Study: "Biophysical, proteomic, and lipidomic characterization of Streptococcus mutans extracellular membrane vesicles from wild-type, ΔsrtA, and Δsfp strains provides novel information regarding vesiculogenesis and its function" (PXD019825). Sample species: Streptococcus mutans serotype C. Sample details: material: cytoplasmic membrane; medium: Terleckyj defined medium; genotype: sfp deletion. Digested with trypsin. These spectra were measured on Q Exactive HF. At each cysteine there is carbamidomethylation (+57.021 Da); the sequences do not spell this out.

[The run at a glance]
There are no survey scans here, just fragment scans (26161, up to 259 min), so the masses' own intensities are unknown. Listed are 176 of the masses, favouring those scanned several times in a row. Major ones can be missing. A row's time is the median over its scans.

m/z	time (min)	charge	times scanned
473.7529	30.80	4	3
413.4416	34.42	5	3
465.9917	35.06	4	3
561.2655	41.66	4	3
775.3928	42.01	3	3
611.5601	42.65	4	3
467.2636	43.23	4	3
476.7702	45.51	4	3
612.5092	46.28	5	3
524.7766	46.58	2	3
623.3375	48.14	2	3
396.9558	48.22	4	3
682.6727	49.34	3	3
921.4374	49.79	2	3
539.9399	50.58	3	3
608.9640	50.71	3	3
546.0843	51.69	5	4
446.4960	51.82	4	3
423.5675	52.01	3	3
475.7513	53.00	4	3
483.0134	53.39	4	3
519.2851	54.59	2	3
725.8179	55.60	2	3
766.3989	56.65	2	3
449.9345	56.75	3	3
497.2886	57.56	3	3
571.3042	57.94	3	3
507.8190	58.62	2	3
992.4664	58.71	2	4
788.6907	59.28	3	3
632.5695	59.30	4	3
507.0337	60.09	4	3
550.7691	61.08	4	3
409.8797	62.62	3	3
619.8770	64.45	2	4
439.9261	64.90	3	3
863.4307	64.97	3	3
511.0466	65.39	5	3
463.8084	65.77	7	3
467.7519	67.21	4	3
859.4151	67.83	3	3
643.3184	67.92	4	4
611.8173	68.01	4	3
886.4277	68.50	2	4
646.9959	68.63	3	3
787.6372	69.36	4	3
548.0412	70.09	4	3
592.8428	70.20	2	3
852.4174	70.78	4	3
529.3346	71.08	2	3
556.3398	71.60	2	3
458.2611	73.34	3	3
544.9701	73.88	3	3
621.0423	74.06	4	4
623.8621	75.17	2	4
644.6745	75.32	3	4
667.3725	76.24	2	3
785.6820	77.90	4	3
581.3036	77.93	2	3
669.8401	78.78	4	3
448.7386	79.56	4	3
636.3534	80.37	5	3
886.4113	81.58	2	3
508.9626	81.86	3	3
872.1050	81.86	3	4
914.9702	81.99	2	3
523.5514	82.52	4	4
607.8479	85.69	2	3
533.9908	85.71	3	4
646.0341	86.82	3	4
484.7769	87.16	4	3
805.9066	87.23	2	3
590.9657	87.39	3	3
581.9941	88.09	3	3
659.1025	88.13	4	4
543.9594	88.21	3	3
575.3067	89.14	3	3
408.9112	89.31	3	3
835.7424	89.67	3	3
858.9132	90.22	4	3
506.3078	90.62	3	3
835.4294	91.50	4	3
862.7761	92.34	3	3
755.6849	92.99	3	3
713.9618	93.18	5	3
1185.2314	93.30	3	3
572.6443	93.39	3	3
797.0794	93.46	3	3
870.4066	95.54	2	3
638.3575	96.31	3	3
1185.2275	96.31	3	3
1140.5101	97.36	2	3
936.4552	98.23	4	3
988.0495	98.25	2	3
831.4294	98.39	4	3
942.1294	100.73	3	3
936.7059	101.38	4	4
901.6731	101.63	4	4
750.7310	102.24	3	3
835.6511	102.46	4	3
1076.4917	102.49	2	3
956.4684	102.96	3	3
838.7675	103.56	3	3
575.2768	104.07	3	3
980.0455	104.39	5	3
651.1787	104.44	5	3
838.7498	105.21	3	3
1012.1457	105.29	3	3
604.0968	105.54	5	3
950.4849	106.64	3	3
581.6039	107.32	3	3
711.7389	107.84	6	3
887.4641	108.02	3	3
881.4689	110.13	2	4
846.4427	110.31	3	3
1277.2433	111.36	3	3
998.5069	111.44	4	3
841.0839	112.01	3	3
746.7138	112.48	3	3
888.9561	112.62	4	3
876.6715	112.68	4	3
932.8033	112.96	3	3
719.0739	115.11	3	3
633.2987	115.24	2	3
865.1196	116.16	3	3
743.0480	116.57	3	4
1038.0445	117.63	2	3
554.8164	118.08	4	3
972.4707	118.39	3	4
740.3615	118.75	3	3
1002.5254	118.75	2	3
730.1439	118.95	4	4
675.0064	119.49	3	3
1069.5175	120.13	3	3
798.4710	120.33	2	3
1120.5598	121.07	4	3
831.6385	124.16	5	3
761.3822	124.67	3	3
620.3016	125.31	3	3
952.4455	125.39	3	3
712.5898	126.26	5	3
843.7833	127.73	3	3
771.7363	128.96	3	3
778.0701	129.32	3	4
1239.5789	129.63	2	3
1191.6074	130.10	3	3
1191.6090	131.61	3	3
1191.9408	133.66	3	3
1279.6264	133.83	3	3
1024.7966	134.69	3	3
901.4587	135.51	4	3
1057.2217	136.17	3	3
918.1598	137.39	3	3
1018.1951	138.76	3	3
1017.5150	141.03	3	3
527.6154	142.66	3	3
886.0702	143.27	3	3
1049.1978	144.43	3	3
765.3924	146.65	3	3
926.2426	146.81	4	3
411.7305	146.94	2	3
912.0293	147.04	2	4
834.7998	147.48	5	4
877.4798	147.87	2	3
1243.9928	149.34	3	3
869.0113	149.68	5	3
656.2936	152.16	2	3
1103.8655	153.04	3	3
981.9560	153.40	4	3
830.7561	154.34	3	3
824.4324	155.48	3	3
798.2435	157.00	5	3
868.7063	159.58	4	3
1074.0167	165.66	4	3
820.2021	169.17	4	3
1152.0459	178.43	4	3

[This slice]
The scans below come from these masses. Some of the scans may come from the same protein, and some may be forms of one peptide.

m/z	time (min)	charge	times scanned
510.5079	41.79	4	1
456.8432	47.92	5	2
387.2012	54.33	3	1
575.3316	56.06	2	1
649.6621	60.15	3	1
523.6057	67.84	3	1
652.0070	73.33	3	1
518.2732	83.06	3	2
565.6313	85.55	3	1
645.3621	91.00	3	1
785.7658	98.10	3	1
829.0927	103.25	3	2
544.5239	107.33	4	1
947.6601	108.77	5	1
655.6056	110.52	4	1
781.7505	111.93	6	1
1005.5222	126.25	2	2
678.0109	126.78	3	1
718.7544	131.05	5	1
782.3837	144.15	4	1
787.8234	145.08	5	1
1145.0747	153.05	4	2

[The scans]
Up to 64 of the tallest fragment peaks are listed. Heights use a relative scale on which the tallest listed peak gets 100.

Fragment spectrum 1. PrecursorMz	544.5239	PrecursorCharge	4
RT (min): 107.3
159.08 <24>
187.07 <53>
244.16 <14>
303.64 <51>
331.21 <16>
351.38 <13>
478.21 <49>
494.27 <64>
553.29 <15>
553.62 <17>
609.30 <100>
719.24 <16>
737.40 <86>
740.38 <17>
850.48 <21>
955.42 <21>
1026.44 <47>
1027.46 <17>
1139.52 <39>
Peak labels: y3 at 331.21, y4 at 494.27, y5 at 609.30, y6 at 737.40, y7 at 850.48, y14+++ at 553.29, b2 at 187.07, b9 at 1026.44, a2 at 159.08, y14+++ isotope at 553.62
Possible peptides:
1. ADPSFHEELDALLKDYVGR | 90%
Source protein: Tryptophan synthase beta chain (trpB, Q8DVF3)

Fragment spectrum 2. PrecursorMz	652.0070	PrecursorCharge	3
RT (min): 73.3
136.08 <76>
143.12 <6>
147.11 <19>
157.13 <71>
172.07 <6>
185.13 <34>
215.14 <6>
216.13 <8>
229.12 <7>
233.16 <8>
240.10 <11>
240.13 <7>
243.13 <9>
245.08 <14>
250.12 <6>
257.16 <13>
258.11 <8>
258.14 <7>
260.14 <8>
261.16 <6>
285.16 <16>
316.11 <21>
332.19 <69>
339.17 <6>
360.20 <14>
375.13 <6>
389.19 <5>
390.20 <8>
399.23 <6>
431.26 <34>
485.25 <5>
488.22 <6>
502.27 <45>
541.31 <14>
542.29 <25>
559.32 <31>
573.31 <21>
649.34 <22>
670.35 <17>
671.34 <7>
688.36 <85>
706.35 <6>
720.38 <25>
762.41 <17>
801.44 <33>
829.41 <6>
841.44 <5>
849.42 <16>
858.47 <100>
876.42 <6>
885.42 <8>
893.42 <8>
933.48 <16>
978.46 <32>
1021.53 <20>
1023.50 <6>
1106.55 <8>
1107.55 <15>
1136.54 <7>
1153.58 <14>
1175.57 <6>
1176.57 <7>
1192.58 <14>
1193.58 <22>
Peak labels: y1 at 147.11, y3 at 332.19, y4 at 431.26, y4++ at 216.13, y5 at 559.32, y6 at 688.36, y7 at 801.44, y8 at 858.47, y9 at 1021.53, y11 at 1192.58, b2 at 260.14, b3 at 389.19, b4 at 502.27, b5 at 649.34, b6 at 762.41, b8 at 933.48, b10 at 1153.58, y2-H2O at 257.16, y2-NH3 at 258.14, y5-NH3 at 542.29, y6-H2O at 670.35, y6-NH3 at 671.34, y8-NH3 at 841.44, y11-NH3 at 1175.57, b4-NH3 at 485.25, b10-NH3 at 1136.54, int(GN) at 172.07, int(EL-CO) at 215.14, int(LF-CO) at 233.16, int(EQ-H2O) at 240.10, int(EL) at 243.13, int(EQ) at 258.11, int(LF) at 261.16, int(IGN) at 285.16, int(ELF) at 390.20, immonium Y at 136.08, y11-NH3 isotope at 1176.57
Possible peptides:
1. MKELFIGNYGLEQVGQK | 99%
Source protein: Aspartate--tRNA(Asp/Asn) ligase (aspS1, Q8DSG3)
Probably co-isolated: AIIDEAFSKEEFAAAARN (3+, m/z 651.66): b2 at 185.13, y3 at 360.20, y6 at 573.31, y7 at 720.38, y8 at 849.42, y9 at 978.46, y10 at 1106.55

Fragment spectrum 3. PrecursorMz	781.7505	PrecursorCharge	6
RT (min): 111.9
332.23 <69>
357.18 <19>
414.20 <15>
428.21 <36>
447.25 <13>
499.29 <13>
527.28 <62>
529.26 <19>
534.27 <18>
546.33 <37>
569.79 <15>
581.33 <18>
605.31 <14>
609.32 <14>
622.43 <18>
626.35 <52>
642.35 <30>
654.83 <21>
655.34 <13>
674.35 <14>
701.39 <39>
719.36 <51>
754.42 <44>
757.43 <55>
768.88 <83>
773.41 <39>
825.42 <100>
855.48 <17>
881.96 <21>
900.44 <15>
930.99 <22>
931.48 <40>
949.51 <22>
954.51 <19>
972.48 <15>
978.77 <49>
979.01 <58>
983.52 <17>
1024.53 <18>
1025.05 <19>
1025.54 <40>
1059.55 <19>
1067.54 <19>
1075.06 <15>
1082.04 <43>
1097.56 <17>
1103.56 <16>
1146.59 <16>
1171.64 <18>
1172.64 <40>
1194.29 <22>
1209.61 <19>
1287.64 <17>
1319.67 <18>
Peak labels: no assignments
Possible peptides: unassigned

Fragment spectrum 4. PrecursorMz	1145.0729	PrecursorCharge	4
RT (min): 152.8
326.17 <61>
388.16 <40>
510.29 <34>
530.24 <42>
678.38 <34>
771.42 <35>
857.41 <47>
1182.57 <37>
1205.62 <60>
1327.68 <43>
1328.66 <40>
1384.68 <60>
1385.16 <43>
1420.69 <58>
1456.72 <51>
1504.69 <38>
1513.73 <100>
Peak labels: y22++ at 1384.68, y24++ at 1513.73
Possible peptides:
1. RLLYSRNIPHDSVEEVLEDLCFLSLFEEYQQIISEHR | 35%
Source protein: YobI-like P-loop NTPase domain-containing protein (SMU_1577c, Q8DT19), if the peptide is right

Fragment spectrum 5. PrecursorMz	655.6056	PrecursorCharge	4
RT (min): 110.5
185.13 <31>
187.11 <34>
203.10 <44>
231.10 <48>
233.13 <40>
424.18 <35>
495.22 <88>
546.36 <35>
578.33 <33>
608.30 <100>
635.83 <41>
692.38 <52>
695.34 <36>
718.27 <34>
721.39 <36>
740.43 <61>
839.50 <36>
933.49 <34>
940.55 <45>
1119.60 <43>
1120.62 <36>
Peak labels: y5 at 546.36, y7 at 740.43, y8 at 839.50, y9 at 940.55, y11++ at 578.33, y12++ at 635.83, y13++ at 692.38, b2 at 187.11, int(PYY) at 424.18, int(PYYA) at 495.22, int(PYYAL) at 608.30, int(PYYALL) at 721.39
Possible peptides:
1. VSPYYALLTEVLDNTTVGHGKLTK | 90%
Source protein: LTA synthase family protein (IGS65_003970, A0AAX1K4I7)

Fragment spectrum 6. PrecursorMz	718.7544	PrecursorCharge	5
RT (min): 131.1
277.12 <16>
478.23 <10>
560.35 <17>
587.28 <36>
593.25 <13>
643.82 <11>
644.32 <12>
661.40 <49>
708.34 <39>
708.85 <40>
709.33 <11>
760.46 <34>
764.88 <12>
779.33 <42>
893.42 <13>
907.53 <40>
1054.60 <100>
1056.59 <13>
Peak labels: y5 at 560.35, y6 at 661.40, y7 at 760.46, y8 at 907.53, y9 at 1054.60, b10++ at 587.28, b11++ at 643.82, b12++ at 708.34, b13++ at 764.88, b12++ isotope at 708.85
Possible peptides:
1. STFKDHNTELLELFEAEDGDMIFFVTGSLKR | 90%
Source protein: Aspartate--tRNA(Asp/Asn) ligase (aspS1, Q8DSG3)

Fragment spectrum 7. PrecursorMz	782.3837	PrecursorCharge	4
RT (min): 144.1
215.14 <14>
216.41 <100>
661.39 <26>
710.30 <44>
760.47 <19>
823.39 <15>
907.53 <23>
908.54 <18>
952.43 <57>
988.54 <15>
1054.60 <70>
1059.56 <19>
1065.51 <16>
Compared with scan 6, this peptide measures about 463.23 Da lighter. Recurring here: scan 6's y6, y7, y8 and y9.
Peak labels: y6 at 661.39, y7 at 760.47, y8 at 907.53, y9 at 1054.60, b6 at 710.30, b7 at 823.39, b8 at 952.43, b9 at 1065.51
Possible peptides:
1. DHNTELLELFEAEDGDMIFFVTGSLKR | 90%
Source protein: Aspartate--tRNA(Asp/Asn) ligase (aspS1, Q8DSG3)

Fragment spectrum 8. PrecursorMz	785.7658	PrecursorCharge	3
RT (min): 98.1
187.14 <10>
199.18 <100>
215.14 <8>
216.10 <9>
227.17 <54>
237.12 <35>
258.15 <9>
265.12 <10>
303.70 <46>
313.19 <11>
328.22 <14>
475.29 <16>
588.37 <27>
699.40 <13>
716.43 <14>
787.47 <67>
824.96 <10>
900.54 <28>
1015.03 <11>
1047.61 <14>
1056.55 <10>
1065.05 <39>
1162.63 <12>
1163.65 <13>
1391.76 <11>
Peak labels: y4 at 475.29, y5 at 588.37, y6 at 716.43, y7 at 787.47, y8 at 900.54, y9 at 1047.61, y10 at 1162.63, y12 at 1391.76, y14++ at 824.96, y18++ at 1065.05, b2 at 227.17, b3 at 328.22, y6-NH3 at 699.40, y18-NH3++ at 1056.55, a2 at 199.18, int(LT-CO) at 187.14, int(LT) at 215.14, int(TY-CO) at 237.12, int(KE) at 258.15, int(TY) at 265.12, y10 isotope at 1163.65
Possible peptides:
1. LLTYTDKETKDFLAQLSQLK | 99%
Source protein: LTA synthase family protein (IGS65_003970, A0AAX1K4I7)

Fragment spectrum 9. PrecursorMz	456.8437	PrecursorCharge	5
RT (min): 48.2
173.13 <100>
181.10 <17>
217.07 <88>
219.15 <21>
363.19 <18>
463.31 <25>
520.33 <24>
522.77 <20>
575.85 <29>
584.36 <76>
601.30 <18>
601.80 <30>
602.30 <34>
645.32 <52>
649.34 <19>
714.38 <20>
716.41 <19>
Peak labels: y3 at 363.19, y5 at 601.30, y6 at 714.38, y9++ at 522.77, y11++ at 601.80, y12++ at 645.32, b6-H2O at 716.41, y11++ isotope at 602.30
Possible peptides:
1. LKFPTFVASSGTSDKITHSEK | 90%
Source protein: LTA synthase family protein (IGS65_003970, A0AAX1K4I7)

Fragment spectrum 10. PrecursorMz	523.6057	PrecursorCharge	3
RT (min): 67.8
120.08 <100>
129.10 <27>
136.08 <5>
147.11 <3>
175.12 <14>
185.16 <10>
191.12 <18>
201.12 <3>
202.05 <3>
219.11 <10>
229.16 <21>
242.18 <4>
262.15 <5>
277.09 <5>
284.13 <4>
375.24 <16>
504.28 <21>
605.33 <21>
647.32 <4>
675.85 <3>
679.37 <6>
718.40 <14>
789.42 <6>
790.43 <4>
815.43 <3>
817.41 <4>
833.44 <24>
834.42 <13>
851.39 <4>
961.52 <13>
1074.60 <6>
Peak labels: y1 at 175.12, y2 at 262.15, y3 at 375.24, y4 at 504.28, y5 at 605.33, y6 at 718.40, y7 at 833.44, y8 at 961.52, y9 at 1074.60, y11++ at 675.85, b2 at 219.11, b7 at 851.39, y7-H2O at 815.43, a2 at 191.12, int(LS) at 201.12, int(LK) at 242.18, int(M[Oxidation]E) at 277.09, immonium F at 120.08
Possible peptides:
1. FAM[Oxidation]ELKDLTELSR | 99%
Source protein: Aspartate--tRNA(Asp/Asn) ligase (aspS1, Q8DSG3)

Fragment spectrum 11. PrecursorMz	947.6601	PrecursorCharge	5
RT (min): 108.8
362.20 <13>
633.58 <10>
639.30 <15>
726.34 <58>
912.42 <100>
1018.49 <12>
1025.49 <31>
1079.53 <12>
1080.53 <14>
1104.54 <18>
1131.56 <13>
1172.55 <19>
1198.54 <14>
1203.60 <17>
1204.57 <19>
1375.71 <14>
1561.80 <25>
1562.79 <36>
Peak labels: y3 at 362.20, y5 at 639.30, y6 at 726.34, y7 at 912.42, y8 at 1025.49, y9 at 1172.55, b9 at 1018.49, b10 at 1131.56, b14 at 1561.80
Possible peptides:
1. VTVVFYGDHLPGLYPESAFKKDPNSQYQTDYFIWSNYNTK with an M+2 precursor | 40%
2. VTVVFYGDHLPGLYPESAFKKDPDSQYQTDYFIWSNYNTK with an M+1 precursor | 10%
The fragments do not clearly separate these candidates.
Source protein: LTA synthase family protein (IGS65_003970, A0AAX1K4I7), if the peptide is right

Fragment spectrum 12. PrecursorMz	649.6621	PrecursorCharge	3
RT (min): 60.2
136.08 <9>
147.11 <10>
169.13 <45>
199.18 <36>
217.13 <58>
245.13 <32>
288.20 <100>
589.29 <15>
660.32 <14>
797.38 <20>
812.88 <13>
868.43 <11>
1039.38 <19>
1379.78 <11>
Peak labels: y2 at 288.20, y5 at 589.29, y6 at 660.32, y7 at 797.38, y8 at 868.43, a2 at 199.18, int(PF-CO) at 217.13, int(PF) at 245.13
Possible peptides:
1. LLPFELDNHAHAGEDIR | 90%
Source protein: Aspartate--tRNA(Asp/Asn) ligase (aspS1, Q8DSG3)

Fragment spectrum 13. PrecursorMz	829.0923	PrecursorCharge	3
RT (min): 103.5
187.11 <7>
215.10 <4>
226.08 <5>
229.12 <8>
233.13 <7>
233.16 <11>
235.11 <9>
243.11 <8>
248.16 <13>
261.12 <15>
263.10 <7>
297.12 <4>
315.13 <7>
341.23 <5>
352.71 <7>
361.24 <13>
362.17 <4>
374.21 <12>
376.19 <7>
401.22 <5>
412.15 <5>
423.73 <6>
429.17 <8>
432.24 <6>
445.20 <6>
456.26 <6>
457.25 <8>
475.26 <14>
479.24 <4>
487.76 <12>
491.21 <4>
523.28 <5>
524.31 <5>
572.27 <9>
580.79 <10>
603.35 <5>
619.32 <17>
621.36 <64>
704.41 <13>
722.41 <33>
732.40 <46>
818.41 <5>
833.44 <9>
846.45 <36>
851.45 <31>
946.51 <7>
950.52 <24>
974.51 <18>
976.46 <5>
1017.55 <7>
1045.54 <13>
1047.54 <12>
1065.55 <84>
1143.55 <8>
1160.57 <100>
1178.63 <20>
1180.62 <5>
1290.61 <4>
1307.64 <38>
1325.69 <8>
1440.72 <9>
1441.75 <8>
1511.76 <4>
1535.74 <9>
Peak labels: y2 at 248.16, y3 at 361.24, y4 at 524.31, y5 at 621.36, y6 at 722.41, y7 at 851.45, y8 at 950.52, y9 at 1065.55, y10 at 1178.63, y11 at 1325.69, y12 at 1440.72, y13 at 1511.76, b3 at 341.23, b4 at 456.26, b5 at 619.32, b6 at 732.40, b7 at 846.45, b7++ at 423.73, b8 at 974.51, b8++ at 487.76, b9 at 1045.54, b9++ at 523.28, b10 at 1160.57, b10++ at 580.79, b11 at 1307.64, b13 at 1535.74, y5-H2O at 603.35, y6-H2O++ at 352.71, y7-H2O at 833.44, y9-H2O at 1047.54, b8-NH3++ at 479.24, b10-NH3 at 1143.55, b10-NH3++ at 572.27, b11-NH3 at 1290.61, a6 at 704.41, a8 at 946.51, a9 at 1017.55, int(DV-CO) at 187.11, int(DV) at 215.10, int(ID) at 229.12, int(PY-CO) at 233.13, int(DF-CO) at 235.11, int(NQ) at 243.11, int(PY) at 261.12, int(DF) at 263.10, int(QAD) at 315.13, int(TPY) at 362.17, int(PYL) at 374.21, int(DFI) at 376.19, int(NQAD) at 429.17, int(DVET) at 445.20, int(FIDV) at 475.26, int(DFID) at 491.21
Possible peptides:
1. AIRDYLNQADFIDVETPYLTK | 99%
Source protein: Aspartate--tRNA(Asp/Asn) ligase (aspS1, Q8DSG3)

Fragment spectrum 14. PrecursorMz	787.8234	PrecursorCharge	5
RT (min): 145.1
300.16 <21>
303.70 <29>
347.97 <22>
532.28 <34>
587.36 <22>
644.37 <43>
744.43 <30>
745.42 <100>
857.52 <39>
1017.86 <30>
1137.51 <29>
Peak labels: y5 at 587.36, y6 at 644.37, y7 at 745.42, b3 at 300.16
Possible peptides:
1. EGLLQVFVDSAVADFDKLHDLHKESILAVTGEIVAR | 60%
Source protein: Aspartate--tRNA(Asp/Asn) ligase (aspS1, Q8DSG3), if the peptide is right

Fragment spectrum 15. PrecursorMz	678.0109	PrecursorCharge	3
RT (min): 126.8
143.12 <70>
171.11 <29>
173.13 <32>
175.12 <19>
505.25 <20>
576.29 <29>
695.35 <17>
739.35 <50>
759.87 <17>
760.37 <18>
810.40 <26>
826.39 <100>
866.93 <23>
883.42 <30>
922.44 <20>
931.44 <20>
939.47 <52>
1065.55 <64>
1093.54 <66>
Peak labels: y1 at 175.12, y4 at 505.25, y5 at 576.29, y6 at 739.35, y7 at 826.39, y8 at 939.47, y13++ at 759.87, y14++ at 810.40, y15++ at 866.93, b2 at 171.11, b8 at 883.42, b10 at 1093.54, y8-NH3 at 922.44, a2 at 143.12, a10 at 1065.55, y13++ isotope at 760.37
Possible peptides:
1. GIELTEAFPIISYAQAMR and a sodium ion in place of a proton (+21.982 Da), position not fixed by the fragments | 90%
Source protein: Aspartate--tRNA(Asp/Asn) ligase (aspS1, Q8DSG3)

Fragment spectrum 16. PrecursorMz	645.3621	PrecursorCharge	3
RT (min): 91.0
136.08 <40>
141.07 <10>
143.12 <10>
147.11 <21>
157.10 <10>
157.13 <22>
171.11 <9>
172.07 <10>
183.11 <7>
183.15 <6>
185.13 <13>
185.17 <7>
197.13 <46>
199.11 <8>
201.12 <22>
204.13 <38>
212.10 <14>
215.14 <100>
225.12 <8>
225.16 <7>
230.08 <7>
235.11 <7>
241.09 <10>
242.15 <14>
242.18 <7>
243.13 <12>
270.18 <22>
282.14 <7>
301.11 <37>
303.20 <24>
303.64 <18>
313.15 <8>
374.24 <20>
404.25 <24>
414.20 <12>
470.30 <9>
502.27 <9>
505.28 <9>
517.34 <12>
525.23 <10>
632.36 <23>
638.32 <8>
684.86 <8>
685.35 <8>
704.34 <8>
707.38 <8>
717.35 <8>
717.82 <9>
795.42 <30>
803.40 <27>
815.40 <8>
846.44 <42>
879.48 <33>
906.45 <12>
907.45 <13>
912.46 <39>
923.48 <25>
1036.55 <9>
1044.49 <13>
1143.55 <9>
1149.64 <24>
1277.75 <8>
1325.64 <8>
Peak labels: y1 at 147.11, y2 at 204.13, y3 at 303.20, y4 at 404.25, y5 at 517.34, y6 at 632.36, y7 at 795.42, y8 at 923.48, y9 at 1036.55, y10 at 1149.64, y11 at 1277.75, b2 at 243.13, y8-NH3 at 906.45, b2-H2O at 225.12, b5-H2O at 525.23, b6-H2O at 638.32, b8-H2O at 879.48, a2 at 215.14, int(VG) at 157.10, int(IA-CO) at 157.13, int(TV-H2O) at 183.11, int(IA) at 185.13, int(TV) at 201.12, int(ND) at 230.08, int(IQ) at 242.15, int(LK) at 242.18, int(AND) at 301.11, int(IAND) at 414.20, int(DLKL) at 470.30, immonium Y at 136.08, y8-NH3 isotope at 907.45
Possible peptides:
1. EIANDLKLIQYDITVGK with an M+1 precursor | 99%
Source protein: LTA synthase family protein (IGS65_003970, A0AAX1K4I7)

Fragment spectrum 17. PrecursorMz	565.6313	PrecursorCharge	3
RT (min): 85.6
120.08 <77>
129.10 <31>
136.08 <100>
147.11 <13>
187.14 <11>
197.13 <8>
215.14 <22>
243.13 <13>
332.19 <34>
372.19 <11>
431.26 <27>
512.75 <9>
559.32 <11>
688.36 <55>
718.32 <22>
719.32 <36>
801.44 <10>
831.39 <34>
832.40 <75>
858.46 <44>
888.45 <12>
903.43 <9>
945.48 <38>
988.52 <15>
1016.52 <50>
Relative to scan 2, this peptide measures about 259.13 Da lighter. Recurring here: scan 2's y1, y3, y4, y5, y6, y7 and y8.
Peak labels: y1 at 147.11, y3 at 332.19, y4 at 431.26, y5 at 559.32, y6 at 688.36, y7 at 801.44, y8 at 858.46, b2 at 243.13, y1-H2O at 129.10, b3-H2O at 372.19, a2 at 215.14, immonium F at 120.08, immonium Y at 136.08
Possible peptides:
1. ELFIGNYGLEQVGQK | 99%
Source protein: Aspartate--tRNA(Asp/Asn) ligase (aspS1, Q8DSG3)

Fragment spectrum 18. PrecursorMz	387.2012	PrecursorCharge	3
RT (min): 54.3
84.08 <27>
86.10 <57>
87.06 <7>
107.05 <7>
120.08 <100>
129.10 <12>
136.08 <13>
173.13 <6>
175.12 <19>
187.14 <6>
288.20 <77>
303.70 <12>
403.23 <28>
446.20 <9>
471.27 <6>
Peak labels: y1 at 175.12, y2 at 288.20, y3 at 403.23, b4-NH3 at 446.20, a1 at 87.06, immonium K-NH3 at 84.08, immonium L/I at 86.10, immonium F at 120.08, immonium Y at 136.08
Possible peptides:
1. NYKGFFDIR | 90%
Source protein: LTA synthase family protein (IGS65_003970, A0AAX1K4I7)

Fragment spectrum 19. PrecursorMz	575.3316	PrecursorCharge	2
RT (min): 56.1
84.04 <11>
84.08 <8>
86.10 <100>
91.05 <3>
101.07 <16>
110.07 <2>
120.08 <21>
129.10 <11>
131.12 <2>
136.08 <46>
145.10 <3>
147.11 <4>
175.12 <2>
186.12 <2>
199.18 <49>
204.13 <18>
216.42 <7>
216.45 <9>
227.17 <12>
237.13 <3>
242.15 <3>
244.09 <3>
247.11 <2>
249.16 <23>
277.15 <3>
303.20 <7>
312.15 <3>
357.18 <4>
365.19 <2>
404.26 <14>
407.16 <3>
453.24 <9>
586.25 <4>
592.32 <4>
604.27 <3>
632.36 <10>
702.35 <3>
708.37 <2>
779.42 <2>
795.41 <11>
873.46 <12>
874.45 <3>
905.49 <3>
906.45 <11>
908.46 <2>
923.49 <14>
Peak labels: y1 at 147.11, y2 at 204.13, y3 at 303.20, y6 at 632.36, y7 at 795.41, y8 at 923.49, b2 at 227.17, y1-H2O at 129.10, y2-H2O at 186.12, y8-H2O at 905.49, y8-NH3 at 906.45, y8-H2O++ at 453.24, a2 at 199.18, int(IQ) at 242.15, int(QYD) at 407.16, immonium Q-NH3 at 84.04, immonium K-NH3 at 84.08, immonium L/I at 86.10, immonium Q at 101.07, immonium Y at 136.08
Possible peptides:
1. LIQYDITVGK | 99%
Source protein: LTA synthase family protein (IGS65_003970, A0AAX1K4I7)

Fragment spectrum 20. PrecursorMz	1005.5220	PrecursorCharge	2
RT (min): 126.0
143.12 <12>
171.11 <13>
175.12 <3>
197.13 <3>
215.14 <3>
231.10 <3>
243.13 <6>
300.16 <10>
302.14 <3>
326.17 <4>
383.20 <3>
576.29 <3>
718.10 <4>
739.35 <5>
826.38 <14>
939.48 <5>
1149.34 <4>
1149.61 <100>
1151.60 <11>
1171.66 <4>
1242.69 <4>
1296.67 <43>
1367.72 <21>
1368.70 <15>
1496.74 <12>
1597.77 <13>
Relative to scan 15, the neutral mass is about 21.98 Da lighter. Recurring here: that scan's b2, y1, y5, y6, y7 and y8.
Peak labels: y1 at 175.12, y5 at 576.29, y6 at 739.35, y7 at 826.38, y8 at 939.48, y10 at 1149.61, y11 at 1296.67, y12 at 1367.72, y13 at 1496.74, y14 at 1597.77, b2 at 171.11, b3 at 300.16, a2 at 143.12, int(LT-H2O) at 197.13, int(LT) at 215.14, int(TE) at 231.10, int(IE) at 243.13, int(TEA) at 302.14
Possible peptides:
1. GIELTEAFPIISYAQAMR | 99%
Source protein: Aspartate--tRNA(Asp/Asn) ligase (aspS1, Q8DSG3)

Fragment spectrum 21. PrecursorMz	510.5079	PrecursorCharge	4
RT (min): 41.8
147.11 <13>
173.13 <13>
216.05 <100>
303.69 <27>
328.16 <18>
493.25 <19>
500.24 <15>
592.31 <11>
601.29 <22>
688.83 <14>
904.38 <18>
Peak labels: y1 at 147.11, y4 at 500.24, y5 at 601.29, y13++ at 688.83, b4 at 493.25, b5 at 592.31, b3-H2O at 328.16
Possible peptides:
1. FPTFVASSGTSDKITHSEK | 90%
Source protein: LTA synthase family protein (IGS65_003970, A0AAX1K4I7)

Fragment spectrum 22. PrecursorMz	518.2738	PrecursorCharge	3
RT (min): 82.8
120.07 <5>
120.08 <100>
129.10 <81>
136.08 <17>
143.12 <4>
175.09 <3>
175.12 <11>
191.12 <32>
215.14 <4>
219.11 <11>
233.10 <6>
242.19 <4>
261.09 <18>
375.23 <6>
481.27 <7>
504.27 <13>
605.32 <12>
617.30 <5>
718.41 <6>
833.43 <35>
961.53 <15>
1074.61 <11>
Against scan 10, the neutral mass is about 16.00 Da lighter. The peaks in common include that scan's y1, y3, y4, y5, y6, y7, y8 and y9.
Peak labels: y1 at 175.12, y3 at 375.23, y4 at 504.27, y5 at 605.32, y6 at 718.41, y7 at 833.43, y8 at 961.53, y8++ at 481.27, y9 at 1074.61, b2 at 219.11, a2 at 191.12, int(LT) at 215.14, int(ME-CO) at 233.10, int(LK) at 242.19, int(ME) at 261.09, immonium F at 120.08
Possible peptides:
1. FAMELKDLTELSR | 99%
Source protein: Aspartate--tRNA(Asp/Asn) ligase (aspS1, Q8DSG3)

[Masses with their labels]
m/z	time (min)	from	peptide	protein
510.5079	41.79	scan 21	FPTFVASSGTSDKITHSEK	LTA synthase family protein (A0AAX1K4I7)
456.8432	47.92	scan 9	LKFPTFVASSGTSDKITHSEK	LTA synthase family protein (A0AAX1K4I7)
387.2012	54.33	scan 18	NYKGFFDIR	LTA synthase family protein (A0AAX1K4I7)
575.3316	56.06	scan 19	LIQYDITVGK	LTA synthase family protein (A0AAX1K4I7)
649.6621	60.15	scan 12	LLPFELDNHAHAGEDIR	aspS1
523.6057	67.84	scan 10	FAM[Oxidation]ELKDLTELSR	aspS1
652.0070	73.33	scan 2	MKELFIGNYGLEQVGQK	aspS1
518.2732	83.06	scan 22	FAMELKDLTELSR	aspS1
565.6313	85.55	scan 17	ELFIGNYGLEQVGQK	aspS1
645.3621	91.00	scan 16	EIANDLKLIQYDITVGK with an M+1 precursor	LTA synthase family protein (A0AAX1K4I7)
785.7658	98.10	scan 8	LLTYTDKETKDFLAQLSQLK	LTA synthase family protein (A0AAX1K4I7)
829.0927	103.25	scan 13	AIRDYLNQADFIDVETPYLTK	aspS1
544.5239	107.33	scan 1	ADPSFHEELDALLKDYVGR	trpB
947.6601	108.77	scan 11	VTVVFYGDHLPGLYPESAFKKDPNSQYQTDYFIWSNYNTK with an M+2 precursor (only a guess)	LTA synthase family protein (A0AAX1K4I7), if the peptide is right
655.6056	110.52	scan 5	VSPYYALLTEVLDNTTVGHGKLTK	LTA synthase family protein (A0AAX1K4I7)
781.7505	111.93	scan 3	unknown	-
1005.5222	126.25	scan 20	GIELTEAFPIISYAQAMR	aspS1
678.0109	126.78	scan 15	GIELTEAFPIISYAQAMR with a sodium ion in place of a proton (+21.982 Da); the site is not settled	aspS1
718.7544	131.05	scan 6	STFKDHNTELLELFEAEDGDMIFFVTGSLKR	aspS1
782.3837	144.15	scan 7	DHNTELLELFEAEDGDMIFFVTGSLKR	aspS1
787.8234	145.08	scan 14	EGLLQVFVDSAVADFDKLHDLHKESILAVTGEIVAR (uncertain)	aspS1, if the peptide is right
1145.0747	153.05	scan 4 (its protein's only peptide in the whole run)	RLLYSRNIPHDSVEEVLEDLCFLSLFEEYQQIISEHR (only a guess)	YobI-like P-loop NTPase domain-containing protein (Q8DT19), if the peptide is right (rests on one peptide)

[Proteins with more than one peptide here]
- Scans 2, 6, 7, 10, 12, 13, 15, 17, 20 and 22: 8 peptides of Aspartate--tRNA(Asp/Asn) ligase (aspS1, Q8DSG3). These scans cover residues 1-17, 106-122, 148-168, 262-279, 290-302 and 368-398 of its 583 residues. Scan 14 may belong here too.
- Scans 5, 8, 9, 16, 18, 19 and 21: 7 peptides of LTA synthase family protein (IGS65_003970, A0AAX1K4I7). These scans cover residues 619-639, 705-724, 790-813, 817-833 and 838-846 of its 846 residues. Scan 11 may belong here too.